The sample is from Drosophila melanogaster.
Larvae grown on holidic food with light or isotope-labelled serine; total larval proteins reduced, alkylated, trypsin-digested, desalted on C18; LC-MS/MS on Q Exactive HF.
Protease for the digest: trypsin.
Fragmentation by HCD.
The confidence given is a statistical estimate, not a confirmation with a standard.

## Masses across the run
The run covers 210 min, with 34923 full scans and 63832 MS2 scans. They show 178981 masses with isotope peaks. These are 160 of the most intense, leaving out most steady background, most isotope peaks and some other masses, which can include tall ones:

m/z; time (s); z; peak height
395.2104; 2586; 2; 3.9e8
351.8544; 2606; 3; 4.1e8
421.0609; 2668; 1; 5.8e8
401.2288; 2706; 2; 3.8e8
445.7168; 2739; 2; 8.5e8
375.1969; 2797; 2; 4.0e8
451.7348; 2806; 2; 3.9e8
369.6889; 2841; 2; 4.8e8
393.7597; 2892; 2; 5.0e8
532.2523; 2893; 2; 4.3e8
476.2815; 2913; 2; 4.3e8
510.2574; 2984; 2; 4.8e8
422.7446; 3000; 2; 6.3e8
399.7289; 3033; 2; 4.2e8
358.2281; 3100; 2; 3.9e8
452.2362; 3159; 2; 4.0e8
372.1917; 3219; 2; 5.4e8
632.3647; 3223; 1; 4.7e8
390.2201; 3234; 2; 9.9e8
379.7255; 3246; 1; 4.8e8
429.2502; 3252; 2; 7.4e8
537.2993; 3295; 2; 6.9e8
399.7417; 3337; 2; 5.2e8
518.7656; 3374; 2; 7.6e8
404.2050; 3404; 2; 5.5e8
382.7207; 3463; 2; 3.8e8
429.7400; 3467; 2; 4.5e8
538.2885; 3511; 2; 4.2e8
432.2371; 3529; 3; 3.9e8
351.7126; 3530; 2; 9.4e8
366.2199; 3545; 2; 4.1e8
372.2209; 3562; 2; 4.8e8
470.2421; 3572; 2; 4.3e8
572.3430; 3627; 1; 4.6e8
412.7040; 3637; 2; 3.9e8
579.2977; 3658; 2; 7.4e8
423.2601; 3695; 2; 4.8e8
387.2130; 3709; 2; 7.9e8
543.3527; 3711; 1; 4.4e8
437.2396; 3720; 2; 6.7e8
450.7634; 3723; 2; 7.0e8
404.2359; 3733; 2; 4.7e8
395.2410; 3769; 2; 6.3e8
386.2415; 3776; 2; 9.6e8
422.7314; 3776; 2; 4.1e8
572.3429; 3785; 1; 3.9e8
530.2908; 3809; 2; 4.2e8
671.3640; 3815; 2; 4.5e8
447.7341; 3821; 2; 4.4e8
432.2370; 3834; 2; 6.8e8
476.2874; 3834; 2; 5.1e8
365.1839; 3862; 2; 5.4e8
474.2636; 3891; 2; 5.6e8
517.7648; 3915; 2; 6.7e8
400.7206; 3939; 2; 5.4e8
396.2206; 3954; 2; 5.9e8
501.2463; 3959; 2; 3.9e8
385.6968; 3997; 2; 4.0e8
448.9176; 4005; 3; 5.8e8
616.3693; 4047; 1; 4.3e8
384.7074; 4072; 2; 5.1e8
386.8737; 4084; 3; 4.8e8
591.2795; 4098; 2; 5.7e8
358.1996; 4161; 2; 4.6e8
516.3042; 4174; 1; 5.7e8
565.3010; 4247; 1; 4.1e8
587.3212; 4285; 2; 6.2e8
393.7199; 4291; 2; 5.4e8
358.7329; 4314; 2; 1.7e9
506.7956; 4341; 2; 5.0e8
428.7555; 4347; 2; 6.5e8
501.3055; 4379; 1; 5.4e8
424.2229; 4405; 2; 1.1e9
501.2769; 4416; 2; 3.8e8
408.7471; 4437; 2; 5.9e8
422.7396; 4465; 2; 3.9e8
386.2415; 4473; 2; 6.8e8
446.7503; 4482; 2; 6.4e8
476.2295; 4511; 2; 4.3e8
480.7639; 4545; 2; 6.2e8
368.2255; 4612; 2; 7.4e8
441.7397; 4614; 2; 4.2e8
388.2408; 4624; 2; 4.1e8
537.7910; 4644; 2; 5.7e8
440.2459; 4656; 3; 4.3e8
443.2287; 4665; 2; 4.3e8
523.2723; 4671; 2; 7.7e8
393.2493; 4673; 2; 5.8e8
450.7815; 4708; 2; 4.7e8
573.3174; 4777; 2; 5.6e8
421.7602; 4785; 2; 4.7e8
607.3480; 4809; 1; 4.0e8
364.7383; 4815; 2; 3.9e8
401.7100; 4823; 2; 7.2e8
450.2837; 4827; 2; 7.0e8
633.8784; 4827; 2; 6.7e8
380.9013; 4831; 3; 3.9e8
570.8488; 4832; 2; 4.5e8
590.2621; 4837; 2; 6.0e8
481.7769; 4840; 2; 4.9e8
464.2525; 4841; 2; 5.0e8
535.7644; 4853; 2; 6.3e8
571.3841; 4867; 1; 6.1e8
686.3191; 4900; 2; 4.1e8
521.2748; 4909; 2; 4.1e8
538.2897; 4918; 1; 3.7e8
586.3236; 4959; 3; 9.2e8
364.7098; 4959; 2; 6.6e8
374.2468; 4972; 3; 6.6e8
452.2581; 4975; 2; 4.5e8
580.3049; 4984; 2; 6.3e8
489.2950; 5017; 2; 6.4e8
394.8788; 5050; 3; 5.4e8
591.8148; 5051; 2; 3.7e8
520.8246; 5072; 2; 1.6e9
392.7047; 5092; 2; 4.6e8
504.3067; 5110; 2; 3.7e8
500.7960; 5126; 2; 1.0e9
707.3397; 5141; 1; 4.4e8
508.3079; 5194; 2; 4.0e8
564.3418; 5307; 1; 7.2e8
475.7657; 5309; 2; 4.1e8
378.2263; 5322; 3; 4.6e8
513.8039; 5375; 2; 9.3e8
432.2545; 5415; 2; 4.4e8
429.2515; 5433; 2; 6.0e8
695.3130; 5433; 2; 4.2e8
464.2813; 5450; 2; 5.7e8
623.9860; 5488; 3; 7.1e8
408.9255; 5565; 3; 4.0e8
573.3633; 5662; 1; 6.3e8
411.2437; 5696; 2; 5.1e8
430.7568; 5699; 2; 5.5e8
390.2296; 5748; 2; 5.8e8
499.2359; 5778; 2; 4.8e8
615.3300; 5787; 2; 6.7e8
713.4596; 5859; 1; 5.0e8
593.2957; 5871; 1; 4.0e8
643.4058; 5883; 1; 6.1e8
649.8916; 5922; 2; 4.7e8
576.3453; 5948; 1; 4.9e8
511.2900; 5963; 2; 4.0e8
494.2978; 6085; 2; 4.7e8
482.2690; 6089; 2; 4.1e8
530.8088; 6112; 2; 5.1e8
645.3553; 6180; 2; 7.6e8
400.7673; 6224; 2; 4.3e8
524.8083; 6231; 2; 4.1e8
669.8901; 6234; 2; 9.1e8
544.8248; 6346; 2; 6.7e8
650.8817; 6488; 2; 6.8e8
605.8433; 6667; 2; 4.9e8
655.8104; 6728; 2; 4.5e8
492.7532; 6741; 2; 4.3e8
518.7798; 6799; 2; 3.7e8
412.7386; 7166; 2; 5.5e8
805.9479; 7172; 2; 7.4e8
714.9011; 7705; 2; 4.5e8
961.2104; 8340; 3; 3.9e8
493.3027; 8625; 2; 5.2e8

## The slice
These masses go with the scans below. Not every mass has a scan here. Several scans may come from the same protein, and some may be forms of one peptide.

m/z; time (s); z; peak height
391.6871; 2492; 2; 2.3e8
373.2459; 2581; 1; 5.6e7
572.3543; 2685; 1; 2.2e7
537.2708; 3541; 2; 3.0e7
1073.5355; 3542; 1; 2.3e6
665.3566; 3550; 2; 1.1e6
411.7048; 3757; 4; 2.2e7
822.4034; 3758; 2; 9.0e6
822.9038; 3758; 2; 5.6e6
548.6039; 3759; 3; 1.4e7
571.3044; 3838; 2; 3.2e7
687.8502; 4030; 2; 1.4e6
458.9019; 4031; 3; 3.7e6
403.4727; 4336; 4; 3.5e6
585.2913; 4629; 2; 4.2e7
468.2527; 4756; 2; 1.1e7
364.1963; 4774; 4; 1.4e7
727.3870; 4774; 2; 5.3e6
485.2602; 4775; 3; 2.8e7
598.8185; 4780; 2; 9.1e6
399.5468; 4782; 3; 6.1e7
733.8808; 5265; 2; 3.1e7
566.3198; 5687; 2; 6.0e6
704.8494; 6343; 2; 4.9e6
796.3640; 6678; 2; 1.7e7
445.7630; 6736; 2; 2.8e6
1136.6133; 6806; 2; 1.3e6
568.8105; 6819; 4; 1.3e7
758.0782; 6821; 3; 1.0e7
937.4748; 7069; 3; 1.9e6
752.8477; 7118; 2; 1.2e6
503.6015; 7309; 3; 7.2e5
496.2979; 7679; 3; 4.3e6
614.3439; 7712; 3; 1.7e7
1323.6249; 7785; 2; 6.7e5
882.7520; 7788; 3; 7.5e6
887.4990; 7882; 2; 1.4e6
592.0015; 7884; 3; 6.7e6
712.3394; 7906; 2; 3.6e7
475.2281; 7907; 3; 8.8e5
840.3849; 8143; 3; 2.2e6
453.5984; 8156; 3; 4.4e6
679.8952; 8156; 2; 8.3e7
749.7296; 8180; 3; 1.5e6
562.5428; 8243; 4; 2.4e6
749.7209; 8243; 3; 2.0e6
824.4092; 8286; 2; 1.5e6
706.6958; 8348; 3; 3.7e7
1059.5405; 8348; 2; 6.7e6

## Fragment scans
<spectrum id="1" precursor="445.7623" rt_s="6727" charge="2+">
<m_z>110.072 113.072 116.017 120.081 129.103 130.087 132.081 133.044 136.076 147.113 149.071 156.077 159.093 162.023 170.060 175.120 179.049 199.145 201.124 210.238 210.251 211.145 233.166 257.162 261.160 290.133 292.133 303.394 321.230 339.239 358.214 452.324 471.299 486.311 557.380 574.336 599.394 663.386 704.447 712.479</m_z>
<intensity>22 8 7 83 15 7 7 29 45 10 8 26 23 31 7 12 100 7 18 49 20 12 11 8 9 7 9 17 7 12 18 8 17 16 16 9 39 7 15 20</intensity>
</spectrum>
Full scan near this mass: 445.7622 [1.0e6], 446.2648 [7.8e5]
Rank 1: KPLFLIC(cam)
Chance of being right: 0.95
Annotation: y1 = 179.049, y2 = 292.133, b3 = 339.239, b4 = 486.311, b5 = 599.394, b6 = 712.479, b3-H2O = 321.230, internal PLF = 358.214, internal PLFL = 471.299, imm. F = 120.081, imm. C(cam) = 133.044

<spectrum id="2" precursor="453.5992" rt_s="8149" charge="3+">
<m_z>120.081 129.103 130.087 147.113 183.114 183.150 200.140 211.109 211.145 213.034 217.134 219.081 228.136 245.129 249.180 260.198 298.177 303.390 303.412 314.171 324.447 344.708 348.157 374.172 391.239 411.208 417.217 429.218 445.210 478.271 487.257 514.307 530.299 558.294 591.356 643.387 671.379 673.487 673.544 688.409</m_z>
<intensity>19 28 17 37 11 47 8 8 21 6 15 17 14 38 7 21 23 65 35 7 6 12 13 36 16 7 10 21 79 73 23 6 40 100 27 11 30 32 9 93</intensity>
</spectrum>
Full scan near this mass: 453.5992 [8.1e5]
Rank 1: IPFEAIPISMLK
Chance of being right: 0.99
Annotation: y1 = 147.113, y2 = 260.198, y3 = 391.239, y4 = 478.271, y5 = 591.356, y6 = 688.409, y6²⁺ = 344.708, b2 = 211.145, b4 = 487.257, b5 = 558.294, b6 = 671.379, y1-H2O = 129.103, y1-NH3 = 130.087, a2 = 183.150, a5 = 530.299, a6 = 643.387, internal PF-CO = 217.134, internal SM = 219.081, internal PF = 245.129, internal PIS = 298.177, internal EAI = 314.171, internal FEA = 348.157, internal PFE = 374.172, internal PISM = 429.218, internal PFEA = 445.210, imm. F = 120.081

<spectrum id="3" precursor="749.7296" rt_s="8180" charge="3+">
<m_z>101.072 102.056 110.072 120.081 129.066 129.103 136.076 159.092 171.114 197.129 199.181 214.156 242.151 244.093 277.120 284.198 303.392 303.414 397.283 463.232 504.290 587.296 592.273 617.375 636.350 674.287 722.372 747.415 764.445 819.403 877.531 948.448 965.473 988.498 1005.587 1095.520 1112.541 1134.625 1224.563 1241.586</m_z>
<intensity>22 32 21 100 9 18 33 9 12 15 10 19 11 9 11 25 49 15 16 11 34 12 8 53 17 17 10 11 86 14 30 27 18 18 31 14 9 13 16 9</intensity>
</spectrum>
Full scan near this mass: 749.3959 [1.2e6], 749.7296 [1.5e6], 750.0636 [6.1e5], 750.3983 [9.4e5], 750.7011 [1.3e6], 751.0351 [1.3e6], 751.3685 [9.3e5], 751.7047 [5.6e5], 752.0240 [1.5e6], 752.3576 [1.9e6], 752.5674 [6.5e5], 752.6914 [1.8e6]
Rank 1: QLEHTLNEFEQLFLNSRK as its M+1 isotope
Chance of being right: 0.99
Annotation: y4 = 504.290, y5 = 617.375, y6 = 764.445, y7 = 877.531, y8 = 1005.587, y9 = 1134.625, b2 = 242.151, b8 = 965.473, b9 = 1112.541, b10 = 1241.586, y1-H2O = 129.103, y6-NH3 = 747.415, b5-NH3 = 592.273, b7-NH3 = 819.403, b8-NH3 = 948.448, b9-NH3 = 1095.520, b10-NH3 = 1224.563, a1 = 101.072, a2 = 214.156, internal NE = 244.093, internal EF = 277.120, imm. E = 102.056, imm. H = 110.072, imm. F = 120.081

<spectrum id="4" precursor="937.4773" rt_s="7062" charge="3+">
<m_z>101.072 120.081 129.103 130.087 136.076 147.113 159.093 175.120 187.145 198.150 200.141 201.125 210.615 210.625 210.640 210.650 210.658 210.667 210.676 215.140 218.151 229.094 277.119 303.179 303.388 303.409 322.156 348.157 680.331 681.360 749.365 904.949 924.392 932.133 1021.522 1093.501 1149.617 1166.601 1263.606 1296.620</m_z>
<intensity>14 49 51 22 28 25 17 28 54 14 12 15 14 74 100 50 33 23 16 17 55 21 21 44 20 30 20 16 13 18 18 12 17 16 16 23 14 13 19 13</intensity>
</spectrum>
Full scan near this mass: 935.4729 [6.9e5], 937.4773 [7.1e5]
Rank 1: WYETVREELGPHYKEVLGEFEAK as its M+1 isotope
Chance of being right: 0.90
Annotation: y1 = 147.113, y2 = 218.151, y6 = 680.331, y9 = 1021.522, y10 = 1149.617, b8 = 1093.501, b10 = 1263.606, b12²⁺ = 749.365, b21²⁺ = 1296.620, y1-H2O = 129.103, y1-NH3 = 130.087, y2-H2O = 200.141, y2-NH3 = 201.125, a2 = 322.156, internal FEA = 348.157, imm. F = 120.081, imm. Y = 136.076, imm. W = 159.093

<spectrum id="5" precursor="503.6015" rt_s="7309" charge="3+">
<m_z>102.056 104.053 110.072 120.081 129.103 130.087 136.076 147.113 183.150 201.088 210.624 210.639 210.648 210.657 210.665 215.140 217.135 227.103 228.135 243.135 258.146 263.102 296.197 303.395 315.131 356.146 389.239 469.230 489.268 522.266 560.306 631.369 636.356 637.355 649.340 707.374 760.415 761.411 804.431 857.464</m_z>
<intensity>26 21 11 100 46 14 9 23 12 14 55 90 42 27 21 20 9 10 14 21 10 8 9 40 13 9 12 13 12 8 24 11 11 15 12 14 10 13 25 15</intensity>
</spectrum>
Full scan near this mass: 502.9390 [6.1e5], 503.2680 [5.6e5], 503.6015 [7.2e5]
Rank 1: ITVQFDPFAENVK as its M+1 isotope
Chance of being right: 0.99
Annotation: y1 = 147.113, y4 = 489.268, y5 = 560.306, y6 = 707.374, y7 = 804.431, b2 = 215.140, y1-H2O = 129.103, y1-NH3 = 130.087, b3-H2O = 296.197, internal AEN = 315.131, imm. E = 102.056, imm. F = 120.081

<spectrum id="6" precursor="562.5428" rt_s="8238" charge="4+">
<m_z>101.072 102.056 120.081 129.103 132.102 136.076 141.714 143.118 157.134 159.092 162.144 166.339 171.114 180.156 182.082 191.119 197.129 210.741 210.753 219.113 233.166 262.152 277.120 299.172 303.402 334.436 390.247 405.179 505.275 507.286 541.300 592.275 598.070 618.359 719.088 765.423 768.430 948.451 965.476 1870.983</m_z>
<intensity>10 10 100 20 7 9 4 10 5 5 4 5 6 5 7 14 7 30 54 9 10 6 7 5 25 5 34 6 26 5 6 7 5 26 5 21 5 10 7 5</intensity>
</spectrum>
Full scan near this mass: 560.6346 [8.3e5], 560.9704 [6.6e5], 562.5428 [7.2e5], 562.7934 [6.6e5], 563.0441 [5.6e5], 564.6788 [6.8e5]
Rank 1: QLEHTLNEFEQLFLN(deam)SRK
Chance of being right: 0.90
Annotation: y3 = 390.247, y4 = 505.275, y5 = 618.359, y6 = 765.423, b8 = 965.476, y1-H2O = 129.103, b5-NH3 = 592.275, b8-NH3 = 948.451, a1 = 101.072, internal EF = 277.120, internal FEQ = 405.179, imm. E = 102.056, imm. F = 120.081

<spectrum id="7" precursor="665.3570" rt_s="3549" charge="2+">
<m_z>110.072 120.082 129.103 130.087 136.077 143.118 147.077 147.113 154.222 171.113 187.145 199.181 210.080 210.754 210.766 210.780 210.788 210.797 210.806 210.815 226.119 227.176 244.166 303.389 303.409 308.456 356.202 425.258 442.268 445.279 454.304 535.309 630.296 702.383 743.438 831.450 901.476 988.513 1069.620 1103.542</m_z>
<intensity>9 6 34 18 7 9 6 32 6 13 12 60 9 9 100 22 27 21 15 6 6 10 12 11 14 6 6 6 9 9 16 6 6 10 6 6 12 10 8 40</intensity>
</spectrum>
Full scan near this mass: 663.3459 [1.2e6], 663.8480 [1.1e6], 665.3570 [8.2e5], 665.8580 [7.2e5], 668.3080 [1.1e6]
Rank 1: LIDSAQEQAQVK
Chance of being right: 0.99
Annotation: y1 = 147.113, y4 = 445.279, y6 = 702.383, y8 = 901.476, y9 = 988.513, y10 = 1103.542, b2 = 227.176, y1-H2O = 129.103, y1-NH3 = 130.087, a2 = 199.181

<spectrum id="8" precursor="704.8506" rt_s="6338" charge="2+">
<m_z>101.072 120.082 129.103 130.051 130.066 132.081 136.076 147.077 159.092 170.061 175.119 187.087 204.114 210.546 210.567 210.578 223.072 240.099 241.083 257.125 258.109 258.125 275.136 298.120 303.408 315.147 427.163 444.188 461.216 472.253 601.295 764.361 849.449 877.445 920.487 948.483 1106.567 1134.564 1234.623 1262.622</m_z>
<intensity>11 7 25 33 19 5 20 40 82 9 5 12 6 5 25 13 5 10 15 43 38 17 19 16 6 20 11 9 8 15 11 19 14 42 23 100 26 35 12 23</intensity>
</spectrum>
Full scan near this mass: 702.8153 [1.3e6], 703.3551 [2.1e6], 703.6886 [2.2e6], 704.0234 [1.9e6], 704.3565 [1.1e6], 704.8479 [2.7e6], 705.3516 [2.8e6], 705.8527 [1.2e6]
Rank 1: SRIDEYLAWQQ
Chance of being right: 0.99
Annotation: y1 = 147.077, y2 = 275.136, y3 = 461.216, b4 = 472.253, b5 = 601.295, b6 = 764.361, b7 = 877.445, b8 = 948.483, b9 = 1134.564, b10 = 1262.622, y1-NH3 = 130.051, y2-H2O = 257.125, y2-NH3 = 258.109, y3-NH3 = 444.188, a7 = 849.449, a8 = 920.487, a9 = 1106.567, a10 = 1234.623, internal AW = 258.125, internal WQ = 315.147, imm. Q = 101.072, imm. Y = 136.076, imm. W = 159.092

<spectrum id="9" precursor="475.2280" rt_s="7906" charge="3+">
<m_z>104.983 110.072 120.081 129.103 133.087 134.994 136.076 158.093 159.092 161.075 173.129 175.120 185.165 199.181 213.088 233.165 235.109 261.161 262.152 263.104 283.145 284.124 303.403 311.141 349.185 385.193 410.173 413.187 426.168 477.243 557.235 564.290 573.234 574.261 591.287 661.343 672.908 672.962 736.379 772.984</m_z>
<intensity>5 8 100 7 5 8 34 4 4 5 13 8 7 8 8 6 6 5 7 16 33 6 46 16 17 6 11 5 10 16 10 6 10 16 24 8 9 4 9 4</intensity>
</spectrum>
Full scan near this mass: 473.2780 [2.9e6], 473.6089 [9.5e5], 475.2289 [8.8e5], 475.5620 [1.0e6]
Rank 1: FYFDFLNQSSR
Chance of being right: 0.99
Annotation: y1 = 175.120, y2 = 262.152, y3 = 349.185, y4 = 477.243, y5 = 591.287, b2 = 311.141, b4 = 573.234, y1-NH3 = 158.093, y5-NH3 = 574.261, a2 = 283.145, internal FL-CO = 233.165, internal FD-CO = 235.109, internal FL = 261.161, internal FD = 263.104, internal FDF = 410.173, internal YFD = 426.168, imm. F = 120.081, imm. Y = 136.076

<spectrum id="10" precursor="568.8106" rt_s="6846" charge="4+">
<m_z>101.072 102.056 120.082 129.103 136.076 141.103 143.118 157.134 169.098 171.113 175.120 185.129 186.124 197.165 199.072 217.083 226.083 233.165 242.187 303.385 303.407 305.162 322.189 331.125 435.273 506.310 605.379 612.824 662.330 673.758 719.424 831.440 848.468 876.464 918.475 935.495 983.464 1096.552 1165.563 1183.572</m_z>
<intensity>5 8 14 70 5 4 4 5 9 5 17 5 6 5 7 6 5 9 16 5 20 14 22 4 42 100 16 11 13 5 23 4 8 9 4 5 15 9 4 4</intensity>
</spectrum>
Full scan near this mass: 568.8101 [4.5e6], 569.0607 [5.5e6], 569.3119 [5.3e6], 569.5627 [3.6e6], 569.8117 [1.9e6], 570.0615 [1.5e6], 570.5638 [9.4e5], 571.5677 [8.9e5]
Rank 1: KLPAITDHGYQLSENVAIFR
Chance of being right: 0.99
Annotation: y1 = 175.120, y2 = 322.189, y3 = 435.273, y4 = 506.310, y5 = 605.379, y6 = 719.424, y7 = 848.468, y8 = 935.495, b2 = 242.187, b11²⁺ = 612.824, y2-NH3 = 305.162, y7-NH3 = 831.440, y8-NH3 = 918.475, internal PA-CO = 141.103, internal VA-CO = 143.118, internal AI-CO = 157.134, internal PA = 169.098, internal VA = 171.113, internal AI = 185.129, internal TD-H2O = 199.072, internal TD = 217.083, internal SEN = 331.125, imm. Q = 101.072, imm. E = 102.056, imm. F = 120.082, imm. Y = 136.076

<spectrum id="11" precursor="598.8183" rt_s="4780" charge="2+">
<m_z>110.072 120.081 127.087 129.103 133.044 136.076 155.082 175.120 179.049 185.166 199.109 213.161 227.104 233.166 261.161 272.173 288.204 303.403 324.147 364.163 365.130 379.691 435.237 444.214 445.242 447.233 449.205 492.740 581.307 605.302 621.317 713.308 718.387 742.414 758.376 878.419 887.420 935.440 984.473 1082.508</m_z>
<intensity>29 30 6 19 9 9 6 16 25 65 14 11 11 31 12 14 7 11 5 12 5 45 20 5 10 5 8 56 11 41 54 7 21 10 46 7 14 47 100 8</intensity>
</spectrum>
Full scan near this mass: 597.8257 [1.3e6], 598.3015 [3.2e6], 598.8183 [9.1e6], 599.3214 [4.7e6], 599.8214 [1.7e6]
Rank 1: LVPEHWYPR
Chance of being right: 0.99
Annotation: y1 = 175.120, y2 = 272.173, y3 = 435.237, y4 = 621.317, y5 = 758.376, y5²⁺ = 379.691, y6 = 887.420, y6²⁺ = 444.214, y7 = 984.473, y7²⁺ = 492.740, b2 = 213.161, a2 = 185.166, internal PE-CO = 199.109, internal PE = 227.104, internal HW = 324.147, internal PEH = 364.163, internal PEHWY = 713.308, imm. H = 110.072, imm. Y = 136.076

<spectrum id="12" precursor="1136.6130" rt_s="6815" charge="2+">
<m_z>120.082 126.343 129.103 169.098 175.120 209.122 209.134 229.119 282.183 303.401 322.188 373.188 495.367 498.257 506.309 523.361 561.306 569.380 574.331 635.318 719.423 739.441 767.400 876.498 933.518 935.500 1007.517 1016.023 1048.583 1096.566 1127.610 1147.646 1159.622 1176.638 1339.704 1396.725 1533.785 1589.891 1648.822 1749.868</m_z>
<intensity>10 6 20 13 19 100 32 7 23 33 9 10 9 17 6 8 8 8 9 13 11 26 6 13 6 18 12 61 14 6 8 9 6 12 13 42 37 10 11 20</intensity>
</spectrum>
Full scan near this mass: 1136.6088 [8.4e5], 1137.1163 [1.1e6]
Same neutral mass as scan 10, at another charge. Shared peaks include scan 10's y1, y2, y4, y6 and y8.
Rank 1: KLPAITDHGYQLSENVAIFR
Chance of being right: 0.99
Annotation: y1 = 175.120, y2 = 322.188, y4 = 506.309, y6 = 719.423, y8 = 935.500, y9 = 1048.583, y10 = 1176.638, y11 = 1339.704, y12 = 1396.725, y13 = 1533.785, y13²⁺ = 767.400, y14 = 1648.822, y15 = 1749.868, y18²⁺ = 1016.023, b5 = 523.361, b7 = 739.441, b8 = 876.498, b9 = 933.518, y10-NH3 = 1159.622, y18-NH3²⁺ = 1007.517, a5 = 495.367, parent-H2O²⁺ = 1127.610, internal PA = 169.098, internal LPA = 282.183, internal PAITD = 498.257, internal PAITDH = 635.318, imm. F = 120.082

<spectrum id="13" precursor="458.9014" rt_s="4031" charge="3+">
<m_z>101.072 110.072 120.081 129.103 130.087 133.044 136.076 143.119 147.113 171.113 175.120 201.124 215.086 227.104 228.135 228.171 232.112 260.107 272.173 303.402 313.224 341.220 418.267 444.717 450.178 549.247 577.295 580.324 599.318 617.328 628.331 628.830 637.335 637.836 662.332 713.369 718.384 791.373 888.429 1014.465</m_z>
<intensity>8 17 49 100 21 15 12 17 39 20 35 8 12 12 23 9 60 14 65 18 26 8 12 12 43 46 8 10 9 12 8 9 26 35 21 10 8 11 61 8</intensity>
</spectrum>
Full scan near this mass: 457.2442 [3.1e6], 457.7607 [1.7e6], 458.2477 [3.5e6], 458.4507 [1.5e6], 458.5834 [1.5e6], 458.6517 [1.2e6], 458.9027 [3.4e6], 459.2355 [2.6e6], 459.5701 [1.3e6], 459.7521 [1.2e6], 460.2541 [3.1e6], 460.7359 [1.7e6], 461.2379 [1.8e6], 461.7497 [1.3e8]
Rank 1: C(cam)VVKPEIVC(cam)DR
Chance of being right: 0.99
Annotation: y1 = 175.120, y3 = 450.178, y4 = 549.247, y5 = 662.332, y6 = 791.373, y7 = 888.429, y7²⁺ = 444.717, b2 = 260.107, b6 = 713.369, y10-NH3²⁺ = 599.318, a1 = 133.044, a2 = 232.112

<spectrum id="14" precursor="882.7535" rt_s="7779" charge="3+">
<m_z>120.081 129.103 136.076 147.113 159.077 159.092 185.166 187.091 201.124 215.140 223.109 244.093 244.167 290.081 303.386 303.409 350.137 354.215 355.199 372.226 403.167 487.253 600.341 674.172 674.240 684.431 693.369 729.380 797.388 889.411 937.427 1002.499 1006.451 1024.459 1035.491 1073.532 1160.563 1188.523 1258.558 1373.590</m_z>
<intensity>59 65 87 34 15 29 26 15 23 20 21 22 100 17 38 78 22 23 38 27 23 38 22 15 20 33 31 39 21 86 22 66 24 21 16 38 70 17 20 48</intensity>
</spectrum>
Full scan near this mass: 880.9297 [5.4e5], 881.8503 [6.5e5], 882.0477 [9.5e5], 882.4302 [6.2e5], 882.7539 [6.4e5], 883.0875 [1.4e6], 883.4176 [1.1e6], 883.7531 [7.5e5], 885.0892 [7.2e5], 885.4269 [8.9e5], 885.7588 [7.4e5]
Rank 1: KFMMGDNISYADLSAIC(cam)EIDQPK
Chance of being right: 0.99
Annotation: y1 = 147.113, y2 = 244.167, y3 = 372.226, y4 = 487.253, y5 = 600.341, y6 = 729.380, y7 = 889.411, y8 = 1002.499, y9 = 1073.532, y10 = 1160.563, b8 = 937.427, b9 = 1024.459, b11 = 1258.558, b12 = 1373.590, y1-H2O = 129.103, y3-H2O = 354.215, y3-NH3 = 355.199, b9-H2O = 1006.451, internal SA = 159.077, internal IS = 201.124, internal DQ = 244.093, internal C(cam)E = 290.081, internal YAD = 350.137, internal IC(cam)E = 403.167, imm. F = 120.081, imm. Y = 136.076

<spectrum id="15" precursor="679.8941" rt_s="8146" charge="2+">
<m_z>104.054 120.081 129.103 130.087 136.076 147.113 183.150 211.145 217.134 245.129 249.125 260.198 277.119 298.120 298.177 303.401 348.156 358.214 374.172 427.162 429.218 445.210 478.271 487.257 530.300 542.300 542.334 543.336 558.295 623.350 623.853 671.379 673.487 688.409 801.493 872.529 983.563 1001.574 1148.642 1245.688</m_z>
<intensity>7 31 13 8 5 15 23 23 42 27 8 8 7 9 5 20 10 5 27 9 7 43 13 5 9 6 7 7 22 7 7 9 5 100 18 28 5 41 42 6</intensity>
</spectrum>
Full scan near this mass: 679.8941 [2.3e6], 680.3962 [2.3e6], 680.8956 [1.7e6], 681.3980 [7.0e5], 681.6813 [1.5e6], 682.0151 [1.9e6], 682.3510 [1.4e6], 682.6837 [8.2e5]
The same neutral mass as scan 2, in a different charge state and at about the same time. The peaks in common include that scan's b2, b4, b5, b6, y1, y2, y4 and y6.
Rank 1: IPFEAIPISMLK
Chance of being right: 0.99
Annotation: y1 = 147.113, y2 = 260.198, y4 = 478.271, y6 = 688.409, y7 = 801.493, y8 = 872.529, y9 = 1001.574, y10 = 1148.642, y11 = 1245.688, y11²⁺ = 623.350, b2 = 211.145, b3 = 358.214, b4 = 487.257, b5 = 558.295, b6 = 671.379, y1-H2O = 129.103, y1-NH3 = 130.087, y9-H2O = 983.563, a2 = 183.150, a5 = 530.300, internal PF-CO = 217.134, internal PF = 245.129, internal FE-CO = 249.125, internal FE = 277.119, internal PIS = 298.177, internal FEA = 348.156, internal PFE = 374.172, internal PISM = 429.218, internal PFEA = 445.210, internal PISML = 542.300, imm. M = 104.054, imm. F = 120.081, y11²⁺+i = 623.853

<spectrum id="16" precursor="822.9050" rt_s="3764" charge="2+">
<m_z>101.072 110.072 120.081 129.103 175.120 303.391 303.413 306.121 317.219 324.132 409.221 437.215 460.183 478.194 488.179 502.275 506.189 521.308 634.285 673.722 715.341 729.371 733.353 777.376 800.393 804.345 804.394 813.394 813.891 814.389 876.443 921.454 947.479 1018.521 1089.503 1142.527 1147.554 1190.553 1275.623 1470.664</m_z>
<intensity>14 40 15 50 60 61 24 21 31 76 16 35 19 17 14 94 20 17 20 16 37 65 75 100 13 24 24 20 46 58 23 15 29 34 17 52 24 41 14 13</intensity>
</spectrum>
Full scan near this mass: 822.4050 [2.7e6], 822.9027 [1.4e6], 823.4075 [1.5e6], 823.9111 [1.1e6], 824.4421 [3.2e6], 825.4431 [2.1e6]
Rank 1: GEHLTGEFRDNVNR as its M+1 isotope
Chance of being right: 0.90
Annotation: y1 = 175.120, y4 = 502.275, y12²⁺ = 729.371, b3 = 324.132, b4 = 437.215, b10 = 1142.527, y9-NH3 = 1089.503, y10-NH3 = 1190.553, b3-H2O = 306.121, a4 = 409.221, parent-H2O²⁺ = 813.394, parent-NH3²⁺ = 813.891, imm. H = 110.072, imm. F = 120.081, parent-NH3²⁺+i = 814.389

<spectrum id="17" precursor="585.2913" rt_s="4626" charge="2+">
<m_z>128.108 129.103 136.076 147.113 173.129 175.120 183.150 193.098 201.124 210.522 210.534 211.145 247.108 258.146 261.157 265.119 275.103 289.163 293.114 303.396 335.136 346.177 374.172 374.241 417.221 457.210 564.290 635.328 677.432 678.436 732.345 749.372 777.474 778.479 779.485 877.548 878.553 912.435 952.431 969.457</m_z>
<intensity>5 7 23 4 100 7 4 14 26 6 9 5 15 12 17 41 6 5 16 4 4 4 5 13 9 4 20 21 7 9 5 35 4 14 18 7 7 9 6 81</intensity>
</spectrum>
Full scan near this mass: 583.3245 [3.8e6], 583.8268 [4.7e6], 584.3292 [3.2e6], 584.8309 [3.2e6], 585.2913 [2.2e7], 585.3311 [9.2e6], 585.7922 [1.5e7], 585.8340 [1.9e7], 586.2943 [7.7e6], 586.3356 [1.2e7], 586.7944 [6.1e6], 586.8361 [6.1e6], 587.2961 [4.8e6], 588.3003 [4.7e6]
Rank 1: SIGYNAFQNR
Chance of being right: 0.99
Annotation: y1 = 175.120, y2 = 289.163, y3 = 417.221, y4 = 564.290, y5 = 635.328, y6 = 749.372, y7 = 912.435, y8 = 969.457, b2 = 201.124, b3 = 258.146, y6-NH3 = 732.345, y8-NH3 = 952.431, a2 = 173.129, internal GYN = 335.136, imm. Y = 136.076

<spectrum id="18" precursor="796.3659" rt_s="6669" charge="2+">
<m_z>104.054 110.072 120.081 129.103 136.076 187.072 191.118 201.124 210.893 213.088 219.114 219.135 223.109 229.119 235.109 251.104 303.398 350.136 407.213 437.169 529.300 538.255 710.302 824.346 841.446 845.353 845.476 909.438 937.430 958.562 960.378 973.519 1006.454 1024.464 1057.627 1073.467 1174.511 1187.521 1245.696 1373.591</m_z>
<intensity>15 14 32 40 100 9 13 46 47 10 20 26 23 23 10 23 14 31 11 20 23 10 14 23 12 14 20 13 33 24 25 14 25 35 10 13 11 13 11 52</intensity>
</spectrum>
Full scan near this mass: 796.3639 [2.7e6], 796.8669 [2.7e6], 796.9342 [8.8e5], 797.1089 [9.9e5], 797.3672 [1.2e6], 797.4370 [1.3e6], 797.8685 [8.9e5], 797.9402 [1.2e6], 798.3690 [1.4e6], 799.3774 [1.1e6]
Compared with scan 14, this peptide measures about 1054.52 Da lighter. The peaks in common include that scan's b8, b9 and b12.
Rank 1: KFMMGDNISYADLS
Chance of being right: 0.99
Annotation: y2 = 219.135, b3 = 407.213, b4 = 538.255, b6 = 710.302, b7 = 824.346, b8 = 937.430, b9 = 1024.464, b10 = 1187.521, b12 = 1373.591, y2-H2O = 201.124, b9-H2O = 1006.454, a8 = 909.438, internal AD = 187.072, internal SY-CO = 223.109, internal DL = 229.119, internal YA = 235.109, internal SY = 251.104, internal YAD = 350.136, internal SYAD = 437.169, imm. M = 104.054, imm. F = 120.081, imm. Y = 136.076

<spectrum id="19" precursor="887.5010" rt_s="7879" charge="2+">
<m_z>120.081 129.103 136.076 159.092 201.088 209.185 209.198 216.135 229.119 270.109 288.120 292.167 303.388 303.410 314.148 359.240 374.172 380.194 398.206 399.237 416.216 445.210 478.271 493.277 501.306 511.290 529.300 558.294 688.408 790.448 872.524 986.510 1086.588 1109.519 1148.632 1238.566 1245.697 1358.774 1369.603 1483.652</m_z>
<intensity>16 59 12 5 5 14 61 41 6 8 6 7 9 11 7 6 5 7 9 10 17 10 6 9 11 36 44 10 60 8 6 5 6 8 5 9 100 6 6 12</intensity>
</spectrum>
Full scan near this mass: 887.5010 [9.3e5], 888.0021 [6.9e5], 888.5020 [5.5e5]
Compared with scan 2, this peptide measures about 415.21 Da heavier. The peaks in common include scan 2's y4 and y6. Moved by the same mass: that scan's b6 to 1086.588 (b10 here).
Rank 1: EASKIPFEAIPISMLK
Chance of being right: 0.99
Annotation: y4 = 478.271, y6 = 688.408, y8 = 872.524, y10 = 1148.632, y11 = 1245.697, y12 = 1358.774, b2 = 201.088, b3 = 288.120, b4 = 416.216, b5 = 529.300, b10 = 1086.588, y1-H2O = 129.103, b3-H2O = 270.109, b4-H2O = 398.206, b5-H2O = 511.290, a5 = 501.306, internal SK = 216.135, internal PFE = 374.172, internal PFEA = 445.210, internal PFEAI = 558.294, imm. F = 120.081

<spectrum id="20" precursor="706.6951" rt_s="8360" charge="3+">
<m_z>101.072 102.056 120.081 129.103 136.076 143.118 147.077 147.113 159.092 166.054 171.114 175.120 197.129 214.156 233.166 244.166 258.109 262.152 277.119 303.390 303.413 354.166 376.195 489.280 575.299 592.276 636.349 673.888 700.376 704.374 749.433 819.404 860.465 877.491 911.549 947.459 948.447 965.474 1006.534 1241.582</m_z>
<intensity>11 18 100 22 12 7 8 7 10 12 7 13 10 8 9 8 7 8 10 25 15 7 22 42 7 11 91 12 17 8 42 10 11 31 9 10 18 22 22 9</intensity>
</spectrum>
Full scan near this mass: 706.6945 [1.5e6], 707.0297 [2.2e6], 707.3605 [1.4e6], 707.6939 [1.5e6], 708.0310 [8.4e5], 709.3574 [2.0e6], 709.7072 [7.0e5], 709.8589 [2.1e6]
Relative to scan 6, this peptide measures about 129.08 Da lighter. The peaks in common include scan 6's b8. Moved by the same mass: that scan's y4 to 376.195 (y3 here), y5 to 489.280 (y4 here), y6 to 636.349 (y5 here).
Rank 1: QLEHTLNEFEQLFLNSR
Chance of being right: 0.99
Annotation: y1 = 175.120, y2 = 262.152, y3 = 376.195, y4 = 489.280, y5 = 636.349, y6 = 749.433, y7 = 877.491, y8 = 1006.534, b8 = 965.474, b10 = 1241.582, y7-NH3 = 860.465, b3-NH3 = 354.166, b5-NH3 = 592.276, b6-H2O = 704.374, b7-NH3 = 819.404, b8-H2O = 947.459, b8-NH3 = 948.447, a1 = 101.072, a2 = 214.156, internal EQ = 258.109, internal EF = 277.119, imm. E = 102.056, imm. F = 120.081

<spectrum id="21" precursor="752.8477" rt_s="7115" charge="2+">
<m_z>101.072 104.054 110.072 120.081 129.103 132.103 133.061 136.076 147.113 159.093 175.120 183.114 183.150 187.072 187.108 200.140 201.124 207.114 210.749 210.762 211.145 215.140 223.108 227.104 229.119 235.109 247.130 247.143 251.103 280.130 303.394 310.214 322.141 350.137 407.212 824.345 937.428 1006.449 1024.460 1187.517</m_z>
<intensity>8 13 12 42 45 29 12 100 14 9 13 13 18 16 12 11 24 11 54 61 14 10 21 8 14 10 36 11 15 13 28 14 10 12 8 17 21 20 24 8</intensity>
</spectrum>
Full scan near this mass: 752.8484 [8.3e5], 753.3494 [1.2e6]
Compared with scan 18, this peptide measures about 87.04 Da lighter. Recurring here: scan 18's b3, b7, b8, b9 and b10. Shifted by that mass: that scan's y2 to 132.103 (y1 here).
Rank 1: KFMMGDNISYADL
Chance of being right: 0.99
Annotation: y1 = 132.103, y2 = 247.130, b3 = 407.212, b7 = 824.345, b8 = 937.428, b9 = 1024.460, b10 = 1187.517, y2-H2O = 229.119, b9-H2O = 1006.449, internal SYA = 322.141, internal YAD = 350.137, imm. M = 104.054, imm. F = 120.081, imm. Y = 136.076

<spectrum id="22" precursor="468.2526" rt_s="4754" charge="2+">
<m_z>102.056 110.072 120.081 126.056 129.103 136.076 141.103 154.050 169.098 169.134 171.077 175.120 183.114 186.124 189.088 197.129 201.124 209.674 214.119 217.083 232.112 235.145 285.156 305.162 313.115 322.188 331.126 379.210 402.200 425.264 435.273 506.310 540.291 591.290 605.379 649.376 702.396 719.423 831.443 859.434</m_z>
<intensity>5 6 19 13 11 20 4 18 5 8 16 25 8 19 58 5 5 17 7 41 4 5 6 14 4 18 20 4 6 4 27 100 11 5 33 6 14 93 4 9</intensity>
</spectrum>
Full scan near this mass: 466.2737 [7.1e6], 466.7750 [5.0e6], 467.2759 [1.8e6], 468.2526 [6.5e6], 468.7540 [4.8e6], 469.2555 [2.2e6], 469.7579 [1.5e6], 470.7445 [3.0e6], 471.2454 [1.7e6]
Relative to scan 12, the neutral mass is about 1336.72 Da lighter. Recurring here: that scan's y1, y2, y4 and y6.
Rank 1: SENVAIFR
Chance of being right: 0.99
Annotation: y1 = 175.120, y2 = 322.188, y3 = 435.273, y4 = 506.310, y5 = 605.379, y6 = 719.423, b2 = 217.083, b3 = 331.126, y2-NH3 = 305.162, y6-NH3 = 702.396, y7-NH3 = 831.443, b3-H2O = 313.115, a2 = 189.088, internal NV-CO = 186.124, internal NV = 214.119, internal NVA = 285.156, imm. E = 102.056, imm. F = 120.081

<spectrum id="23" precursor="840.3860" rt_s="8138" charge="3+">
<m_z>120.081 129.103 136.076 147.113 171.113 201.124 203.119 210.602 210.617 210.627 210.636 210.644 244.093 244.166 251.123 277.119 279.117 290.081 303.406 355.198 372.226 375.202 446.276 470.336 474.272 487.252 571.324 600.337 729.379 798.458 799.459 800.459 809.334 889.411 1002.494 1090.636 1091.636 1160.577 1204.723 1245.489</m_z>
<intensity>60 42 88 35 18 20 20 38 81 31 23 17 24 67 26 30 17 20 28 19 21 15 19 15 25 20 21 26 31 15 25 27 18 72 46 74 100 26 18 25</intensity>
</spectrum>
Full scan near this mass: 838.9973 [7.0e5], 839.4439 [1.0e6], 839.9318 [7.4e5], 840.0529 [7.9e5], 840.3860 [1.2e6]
Rank 1: FMMGDNISYADLSAIC(cam)EIDQPK as its M+1 isotope
Chance of being right: 0.99
Annotation: y1 = 147.113, y2 = 244.166, y3 = 372.226, y4 = 487.252, y5 = 600.337, y6 = 729.379, y7 = 889.411, y8 = 1002.494, b2 = 279.117, b7 = 809.334, b11 = 1245.489, y1-H2O = 129.103, y3-NH3 = 355.198, a2 = 251.123, internal IS = 201.124, internal DQ = 244.093, internal C(cam)E = 290.081, imm. F = 120.081, imm. Y = 136.076

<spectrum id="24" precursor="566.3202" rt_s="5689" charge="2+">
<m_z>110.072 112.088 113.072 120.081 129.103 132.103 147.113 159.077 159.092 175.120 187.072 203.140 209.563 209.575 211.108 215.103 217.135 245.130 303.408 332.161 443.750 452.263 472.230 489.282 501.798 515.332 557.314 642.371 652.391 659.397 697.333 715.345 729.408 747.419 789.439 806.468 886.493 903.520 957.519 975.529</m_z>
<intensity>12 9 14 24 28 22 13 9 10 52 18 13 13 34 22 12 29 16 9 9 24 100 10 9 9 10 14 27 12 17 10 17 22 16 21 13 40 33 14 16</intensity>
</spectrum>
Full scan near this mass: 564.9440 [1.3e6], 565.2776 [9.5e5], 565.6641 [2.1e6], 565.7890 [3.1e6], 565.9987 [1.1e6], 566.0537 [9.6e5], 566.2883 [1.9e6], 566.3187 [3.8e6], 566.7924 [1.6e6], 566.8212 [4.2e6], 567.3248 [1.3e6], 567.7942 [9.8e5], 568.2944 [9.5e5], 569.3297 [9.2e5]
Rank 1: (ac)-SVPFSGALRR
Chance of being right: 0.99
Annotation: y1 = 175.120, y6 = 659.397, y7 = 806.468, y8 = 903.520, y8²⁺ = 452.263, y9²⁺ = 501.798, b9 = 957.519, y6-NH3 = 642.371, y7-NH3 = 789.439, y8-NH3 = 886.493, y8-NH3²⁺ = 443.750, b2-H2O = 211.108, parent-H2O²⁺ = 557.314, internal PF-CO = 217.135, internal PF = 245.130, internal PFS = 332.161, imm. R-NH3 = 112.088, imm. F = 120.081

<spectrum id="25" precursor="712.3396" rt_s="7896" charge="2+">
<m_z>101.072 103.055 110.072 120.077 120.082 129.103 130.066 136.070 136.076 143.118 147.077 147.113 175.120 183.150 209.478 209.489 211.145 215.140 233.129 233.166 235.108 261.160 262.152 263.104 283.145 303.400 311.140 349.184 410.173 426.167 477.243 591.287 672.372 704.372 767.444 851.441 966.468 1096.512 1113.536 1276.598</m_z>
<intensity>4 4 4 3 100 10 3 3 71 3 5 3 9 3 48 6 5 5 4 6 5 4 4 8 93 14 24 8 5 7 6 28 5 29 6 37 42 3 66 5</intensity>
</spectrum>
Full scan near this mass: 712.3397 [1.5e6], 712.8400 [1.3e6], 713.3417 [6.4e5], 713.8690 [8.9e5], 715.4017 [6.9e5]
The same neutral mass as scan 9, in a different charge state and at about the same time. Recurring here: that scan's b2, y1, y2, y3, y4 and y5.
Rank 1: FYFDFLNQSSR
Chance of being right: 0.99
Annotation: y1 = 175.120, y2 = 262.152, y3 = 349.184, y4 = 477.243, y5 = 591.287, y6 = 704.372, y7 = 851.441, y8 = 966.468, y9 = 1113.536, y10 = 1276.598, b2 = 311.140, y9-NH3 = 1096.512, a2 = 283.145, internal FL-CO = 233.166, internal FD-CO = 235.108, internal FL = 261.160, internal FD = 263.104, internal FDF = 410.173, internal YFD = 426.167, imm. Q = 101.072, imm. F = 120.082, imm. Y = 136.076

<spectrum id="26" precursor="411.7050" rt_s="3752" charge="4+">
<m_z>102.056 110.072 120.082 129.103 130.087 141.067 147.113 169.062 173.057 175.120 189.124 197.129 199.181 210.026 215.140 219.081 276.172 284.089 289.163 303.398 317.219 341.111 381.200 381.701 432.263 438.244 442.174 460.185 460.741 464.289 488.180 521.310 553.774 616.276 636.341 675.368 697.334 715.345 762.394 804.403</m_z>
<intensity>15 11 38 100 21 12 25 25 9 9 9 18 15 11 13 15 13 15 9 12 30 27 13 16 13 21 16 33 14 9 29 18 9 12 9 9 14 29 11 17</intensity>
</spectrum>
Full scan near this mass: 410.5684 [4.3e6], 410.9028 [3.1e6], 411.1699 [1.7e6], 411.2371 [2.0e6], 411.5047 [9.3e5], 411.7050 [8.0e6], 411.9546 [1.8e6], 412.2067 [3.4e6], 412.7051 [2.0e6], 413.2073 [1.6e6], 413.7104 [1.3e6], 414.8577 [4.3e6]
Rank 1: GEHLTGEFRDNVNR
Chance of being right: 0.90
Annotation: y1 = 175.120, y2 = 289.163, y7²⁺ = 460.741, y9²⁺ = 553.774, b2-H2O = 169.062, imm. E = 102.056, imm. H = 110.072, imm. F = 120.082

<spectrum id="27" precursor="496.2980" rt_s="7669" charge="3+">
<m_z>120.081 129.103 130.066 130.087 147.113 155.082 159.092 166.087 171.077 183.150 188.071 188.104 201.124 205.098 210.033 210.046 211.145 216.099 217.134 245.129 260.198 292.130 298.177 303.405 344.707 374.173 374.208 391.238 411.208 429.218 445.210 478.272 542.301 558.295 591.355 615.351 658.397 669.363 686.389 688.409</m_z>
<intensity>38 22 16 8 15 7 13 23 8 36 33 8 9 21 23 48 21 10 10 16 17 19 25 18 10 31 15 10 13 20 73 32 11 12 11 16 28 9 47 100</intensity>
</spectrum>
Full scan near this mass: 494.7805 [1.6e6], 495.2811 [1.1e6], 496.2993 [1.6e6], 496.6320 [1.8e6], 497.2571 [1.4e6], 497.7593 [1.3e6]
Relative to scan 2, the neutral mass is about 128.10 Da heavier. Shared peaks include that scan's y1, y2, y3, y4, y5, y6 and y6²⁺. Shifted by that mass: that scan's b4 to 615.351 (b5 here), b5 to 686.389 (b6 here).
Rank 1: KIPFEAIPISMLK
Chance of being right: 0.99
Annotation: y1 = 147.113, y2 = 260.198, y3 = 391.238, y4 = 478.272, y5 = 591.355, y6 = 688.409, y6²⁺ = 344.707, b5 = 615.351, b6 = 686.389, y1-H2O = 129.103, y1-NH3 = 130.087, y3-NH3 = 374.208, b6-NH3 = 669.363, a6 = 658.397, internal PIS = 298.177, internal PFE = 374.173, internal PISM = 429.218, internal PFEA = 445.210, internal PISML = 542.301, internal PFEAI = 558.295, imm. F = 120.081

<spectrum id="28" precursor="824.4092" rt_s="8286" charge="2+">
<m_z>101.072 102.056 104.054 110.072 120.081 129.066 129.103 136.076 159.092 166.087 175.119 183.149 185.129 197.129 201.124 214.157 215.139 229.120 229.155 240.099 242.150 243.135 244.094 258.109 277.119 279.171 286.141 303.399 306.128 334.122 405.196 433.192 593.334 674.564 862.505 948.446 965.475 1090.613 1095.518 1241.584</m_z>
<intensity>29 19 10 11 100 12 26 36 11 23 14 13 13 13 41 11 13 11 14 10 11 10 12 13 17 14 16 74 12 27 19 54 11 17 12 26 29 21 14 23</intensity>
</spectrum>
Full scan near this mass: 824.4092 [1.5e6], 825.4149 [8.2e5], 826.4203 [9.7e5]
Compared with scan 20, the neutral mass is about 470.26 Da lighter. Shared peaks include that scan's b8 and b10. Moved by the same mass: that scan's y5 to 166.087 (y1 here), y6 to 279.171 (y2 here).
Rank 1: QLEHTLNEFEQLF
Chance of being right: 0.85
Also possible: anything else - 0.15
Annotation: y1 = 166.087, y2 = 279.171, b2 = 242.150, b8 = 965.475, b10 = 1241.584, b8-NH3 = 948.446, b9-NH3 = 1095.518, a1 = 101.072, a2 = 214.157, imm. E = 102.056, imm. H = 110.072, imm. F = 120.081

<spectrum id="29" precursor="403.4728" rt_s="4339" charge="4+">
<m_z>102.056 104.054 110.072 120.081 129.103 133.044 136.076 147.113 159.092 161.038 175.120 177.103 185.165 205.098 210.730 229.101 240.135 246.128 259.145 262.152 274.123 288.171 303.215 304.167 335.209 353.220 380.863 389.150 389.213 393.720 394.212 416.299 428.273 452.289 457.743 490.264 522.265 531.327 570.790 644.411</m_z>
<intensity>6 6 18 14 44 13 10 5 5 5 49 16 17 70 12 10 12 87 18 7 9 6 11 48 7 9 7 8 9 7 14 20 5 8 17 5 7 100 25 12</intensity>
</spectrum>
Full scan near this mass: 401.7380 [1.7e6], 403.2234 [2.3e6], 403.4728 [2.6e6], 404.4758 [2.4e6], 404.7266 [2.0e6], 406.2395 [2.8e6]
Rank 1: EKLVPEHWYPRR as its M+1 isotope
Chance of being right: 0.99
Annotation: y1 = 175.120, y3 = 428.273, y5²⁺ = 389.213, y6²⁺ = 457.743, y7²⁺ = 522.265, y8²⁺ = 570.790, y8³⁺ = 380.863, b2-H2O = 240.135, b3-H2O = 353.220, b4-H2O = 452.289, a1 = 102.056, imm. H = 110.072, imm. Y = 136.076, imm. W = 159.092

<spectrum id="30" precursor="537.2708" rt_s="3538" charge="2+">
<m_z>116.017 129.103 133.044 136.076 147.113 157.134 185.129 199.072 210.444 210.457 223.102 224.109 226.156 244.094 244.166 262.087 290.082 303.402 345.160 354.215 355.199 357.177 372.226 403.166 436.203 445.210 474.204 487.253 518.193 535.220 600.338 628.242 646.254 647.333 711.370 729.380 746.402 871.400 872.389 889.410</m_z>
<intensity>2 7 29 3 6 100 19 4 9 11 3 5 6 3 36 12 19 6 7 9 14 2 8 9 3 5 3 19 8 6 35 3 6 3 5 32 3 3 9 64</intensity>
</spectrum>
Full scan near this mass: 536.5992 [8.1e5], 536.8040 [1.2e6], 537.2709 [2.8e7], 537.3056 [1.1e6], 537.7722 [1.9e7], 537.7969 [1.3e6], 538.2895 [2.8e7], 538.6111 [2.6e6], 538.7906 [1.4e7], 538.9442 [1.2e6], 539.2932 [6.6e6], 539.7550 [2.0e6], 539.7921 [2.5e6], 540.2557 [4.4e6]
Against scan 14, the neutral mass is about 1572.71 Da lighter. Recurring here: scan 14's y1, y2, y3, y4, y5, y6 and y7.
Rank 1: AIC(cam)EIDQPK
Chance of being right: 0.99
Annotation: y1 = 147.113, y2 = 244.166, y3 = 372.226, y4 = 487.253, y5 = 600.338, y6 = 729.380, y7 = 889.410, y7²⁺ = 445.210, b2 = 185.129, b3 = 345.160, b4 = 474.204, y1-H2O = 129.103, y2-H2O = 226.156, y3-H2O = 354.215, y3-NH3 = 355.199, y6-H2O = 711.370, y7-H2O = 871.400, y7-NH3 = 872.389, y7-H2O²⁺ = 436.203, a2 = 157.134, internal DQ = 244.094, internal C(cam)E-CO = 262.087, internal C(cam)E = 290.082, internal IDQ = 357.177, internal IC(cam)E = 403.166, internal C(cam)EID = 518.193, imm. C(cam) = 133.044

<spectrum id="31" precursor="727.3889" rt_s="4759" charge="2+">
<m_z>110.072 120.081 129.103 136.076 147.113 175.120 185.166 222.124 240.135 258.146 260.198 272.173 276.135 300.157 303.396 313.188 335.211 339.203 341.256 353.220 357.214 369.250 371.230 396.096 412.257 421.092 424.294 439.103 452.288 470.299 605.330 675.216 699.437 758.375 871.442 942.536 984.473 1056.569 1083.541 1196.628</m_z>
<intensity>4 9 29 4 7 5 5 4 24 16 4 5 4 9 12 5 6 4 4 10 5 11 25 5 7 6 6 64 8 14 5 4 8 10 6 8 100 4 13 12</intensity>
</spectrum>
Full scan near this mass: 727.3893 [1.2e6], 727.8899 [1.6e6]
Against scan 11, the neutral mass is about 257.14 Da heavier. The peaks in common include that scan's y1, y2, y5 and y7. Moved by the same mass: scan 11's b2 to 470.299 (b4 here).
Rank 1: EKLVPEHWYPR
Chance of being right: 0.99
Annotation: y1 = 175.120, y2 = 272.173, y5 = 758.375, y7 = 984.473, y8 = 1083.541, y9 = 1196.628, b2 = 258.146, b3 = 371.230, b4 = 470.299, b2-H2O = 240.135, b3-H2O = 353.220, b4-H2O = 452.288, internal KLV = 341.256, imm. H = 110.072, imm. Y = 136.076

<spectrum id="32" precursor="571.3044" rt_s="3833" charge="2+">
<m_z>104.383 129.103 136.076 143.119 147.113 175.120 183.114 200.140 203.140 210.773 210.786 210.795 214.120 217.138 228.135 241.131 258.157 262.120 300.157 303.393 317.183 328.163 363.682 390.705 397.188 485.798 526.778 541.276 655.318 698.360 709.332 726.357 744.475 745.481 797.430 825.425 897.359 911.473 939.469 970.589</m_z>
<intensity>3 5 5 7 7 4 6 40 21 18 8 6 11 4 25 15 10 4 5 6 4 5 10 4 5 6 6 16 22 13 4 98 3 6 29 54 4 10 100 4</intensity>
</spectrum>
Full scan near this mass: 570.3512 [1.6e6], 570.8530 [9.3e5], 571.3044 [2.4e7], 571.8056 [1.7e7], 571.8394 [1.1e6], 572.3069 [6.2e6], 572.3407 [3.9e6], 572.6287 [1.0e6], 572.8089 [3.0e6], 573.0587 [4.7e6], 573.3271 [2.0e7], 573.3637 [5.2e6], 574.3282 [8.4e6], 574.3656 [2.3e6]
Rank 1: TRPADNAVNLA
Chance of being right: 0.99
Annotation: y2 = 203.140, y3 = 317.183, b2 = 258.157, b5 = 541.276, b6 = 655.318, b6²⁺ = 328.163, b7 = 726.357, b7²⁺ = 363.682, b8 = 825.425, b9 = 939.469, b10²⁺ = 526.778, y3-NH3 = 300.157, b2-NH3 = 241.131, b7-NH3 = 709.332, a7 = 698.360, a8 = 797.430, a9 = 911.473, internal NL-CO = 200.140, internal VN = 214.120, internal NL = 228.135

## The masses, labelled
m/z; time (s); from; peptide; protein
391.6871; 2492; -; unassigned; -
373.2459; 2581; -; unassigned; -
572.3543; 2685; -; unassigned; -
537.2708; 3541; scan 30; AIC(cam)EIDQPK; GstT4
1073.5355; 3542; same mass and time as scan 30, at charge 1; AIC(cam)EIDQPK; GstT4
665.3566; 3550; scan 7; LIDSAQEQAQVK; mRpL53
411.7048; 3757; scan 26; GEHLTGEFRDNVNR; GstT4
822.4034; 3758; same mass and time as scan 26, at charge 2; GEHLTGEFRDNVNR; GstT4
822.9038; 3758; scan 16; GEHLTGEFRDNVNR as its M+1 isotope; GstT4
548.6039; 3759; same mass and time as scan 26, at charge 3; GEHLTGEFRDNVNR; GstT4
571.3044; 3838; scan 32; TRPADNAVNLA; GstT4
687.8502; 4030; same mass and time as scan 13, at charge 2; C(cam)VVKPEIVC(cam)DR; mRpL53
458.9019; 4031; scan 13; C(cam)VVKPEIVC(cam)DR; mRpL53
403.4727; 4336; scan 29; EKLVPEHWYPRR as its M+1 isotope; GstT4
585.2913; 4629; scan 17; SIGYNAFQNR; GstT4
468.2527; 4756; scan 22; SENVAIFR; GstT4
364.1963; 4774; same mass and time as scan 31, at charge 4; EKLVPEHWYPR; GstT4
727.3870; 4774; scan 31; EKLVPEHWYPR; GstT4
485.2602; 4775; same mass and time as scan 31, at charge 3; EKLVPEHWYPR; GstT4
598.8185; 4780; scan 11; LVPEHWYPR; GstT4
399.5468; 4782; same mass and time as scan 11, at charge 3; LVPEHWYPR; GstT4
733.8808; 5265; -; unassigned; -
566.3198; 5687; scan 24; (ac)-SVPFSGALRR; mRpL53
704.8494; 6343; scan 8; SRIDEYLAWQQ; GstT4
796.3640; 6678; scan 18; KFMMGDNISYADLS; GstT4
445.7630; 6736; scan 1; KPLFLIC(cam); Glyctk
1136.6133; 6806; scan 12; KLPAITDHGYQLSENVAIFR; GstT4
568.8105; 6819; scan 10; KLPAITDHGYQLSENVAIFR; GstT4
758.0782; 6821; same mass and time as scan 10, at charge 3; KLPAITDHGYQLSENVAIFR; GstT4
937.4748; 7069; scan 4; WYETVREELGPHYKEVLGEFEAK as its M+1 isotope; GstT4
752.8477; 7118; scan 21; KFMMGDNISYADL; GstT4
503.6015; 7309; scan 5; ITVQFDPFAENVK as its M+1 isotope; mRpL53
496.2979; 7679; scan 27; KIPFEAIPISMLK; GstT4
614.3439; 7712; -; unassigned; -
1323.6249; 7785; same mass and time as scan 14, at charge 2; KFMMGDNISYADLSAIC(cam)EIDQPK; GstT4
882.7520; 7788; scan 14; KFMMGDNISYADLSAIC(cam)EIDQPK; GstT4
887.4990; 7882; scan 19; EASKIPFEAIPISMLK; GstT4
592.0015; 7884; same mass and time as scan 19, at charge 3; EASKIPFEAIPISMLK; GstT4
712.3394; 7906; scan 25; FYFDFLNQSSR; GstT4
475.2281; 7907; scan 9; FYFDFLNQSSR; GstT4
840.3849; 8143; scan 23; FMMGDNISYADLSAIC(cam)EIDQPK as its M+1 isotope; GstT4
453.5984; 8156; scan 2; IPFEAIPISMLK; GstT4
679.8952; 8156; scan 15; IPFEAIPISMLK; GstT4
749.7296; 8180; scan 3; QLEHTLNEFEQLFLNSRK as its M+1 isotope; GstT4
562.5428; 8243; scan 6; QLEHTLNEFEQLFLN(deam)SRK; GstT4
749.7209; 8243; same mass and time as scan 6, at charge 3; QLEHTLNEFEQLFLN(deam)SRK; GstT4
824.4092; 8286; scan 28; QLEHTLNEFEQLF; GstT4
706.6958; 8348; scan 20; QLEHTLNEFEQLFLNSR; GstT4
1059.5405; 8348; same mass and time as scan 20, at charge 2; QLEHTLNEFEQLFLNSR; GstT4

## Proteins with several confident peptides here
- Scans 2, 3, 4, 6, 8, 9, 10, 11, 12, 14, 15, 16, 17, 18, 19, 20, 21, 22, 23, 25, 26, 27, 28, 29, 30, 31 and 32: 22 peptides of GH16740p (GstT4, Q8MRM0). These scans cover residues 7-17, 24-53, 56-75, 80-91, 96-106, 129-139, 142-191 and 197-219 of its 237 residues.
- Scans 5, 7, 13 and 24: 4 peptides of Large ribosomal subunit protein mL53 (mRpL53, A1Z9J6). These scans cover residues 2-11, 34-46, 67-77 and 86-97 of its 155 residues.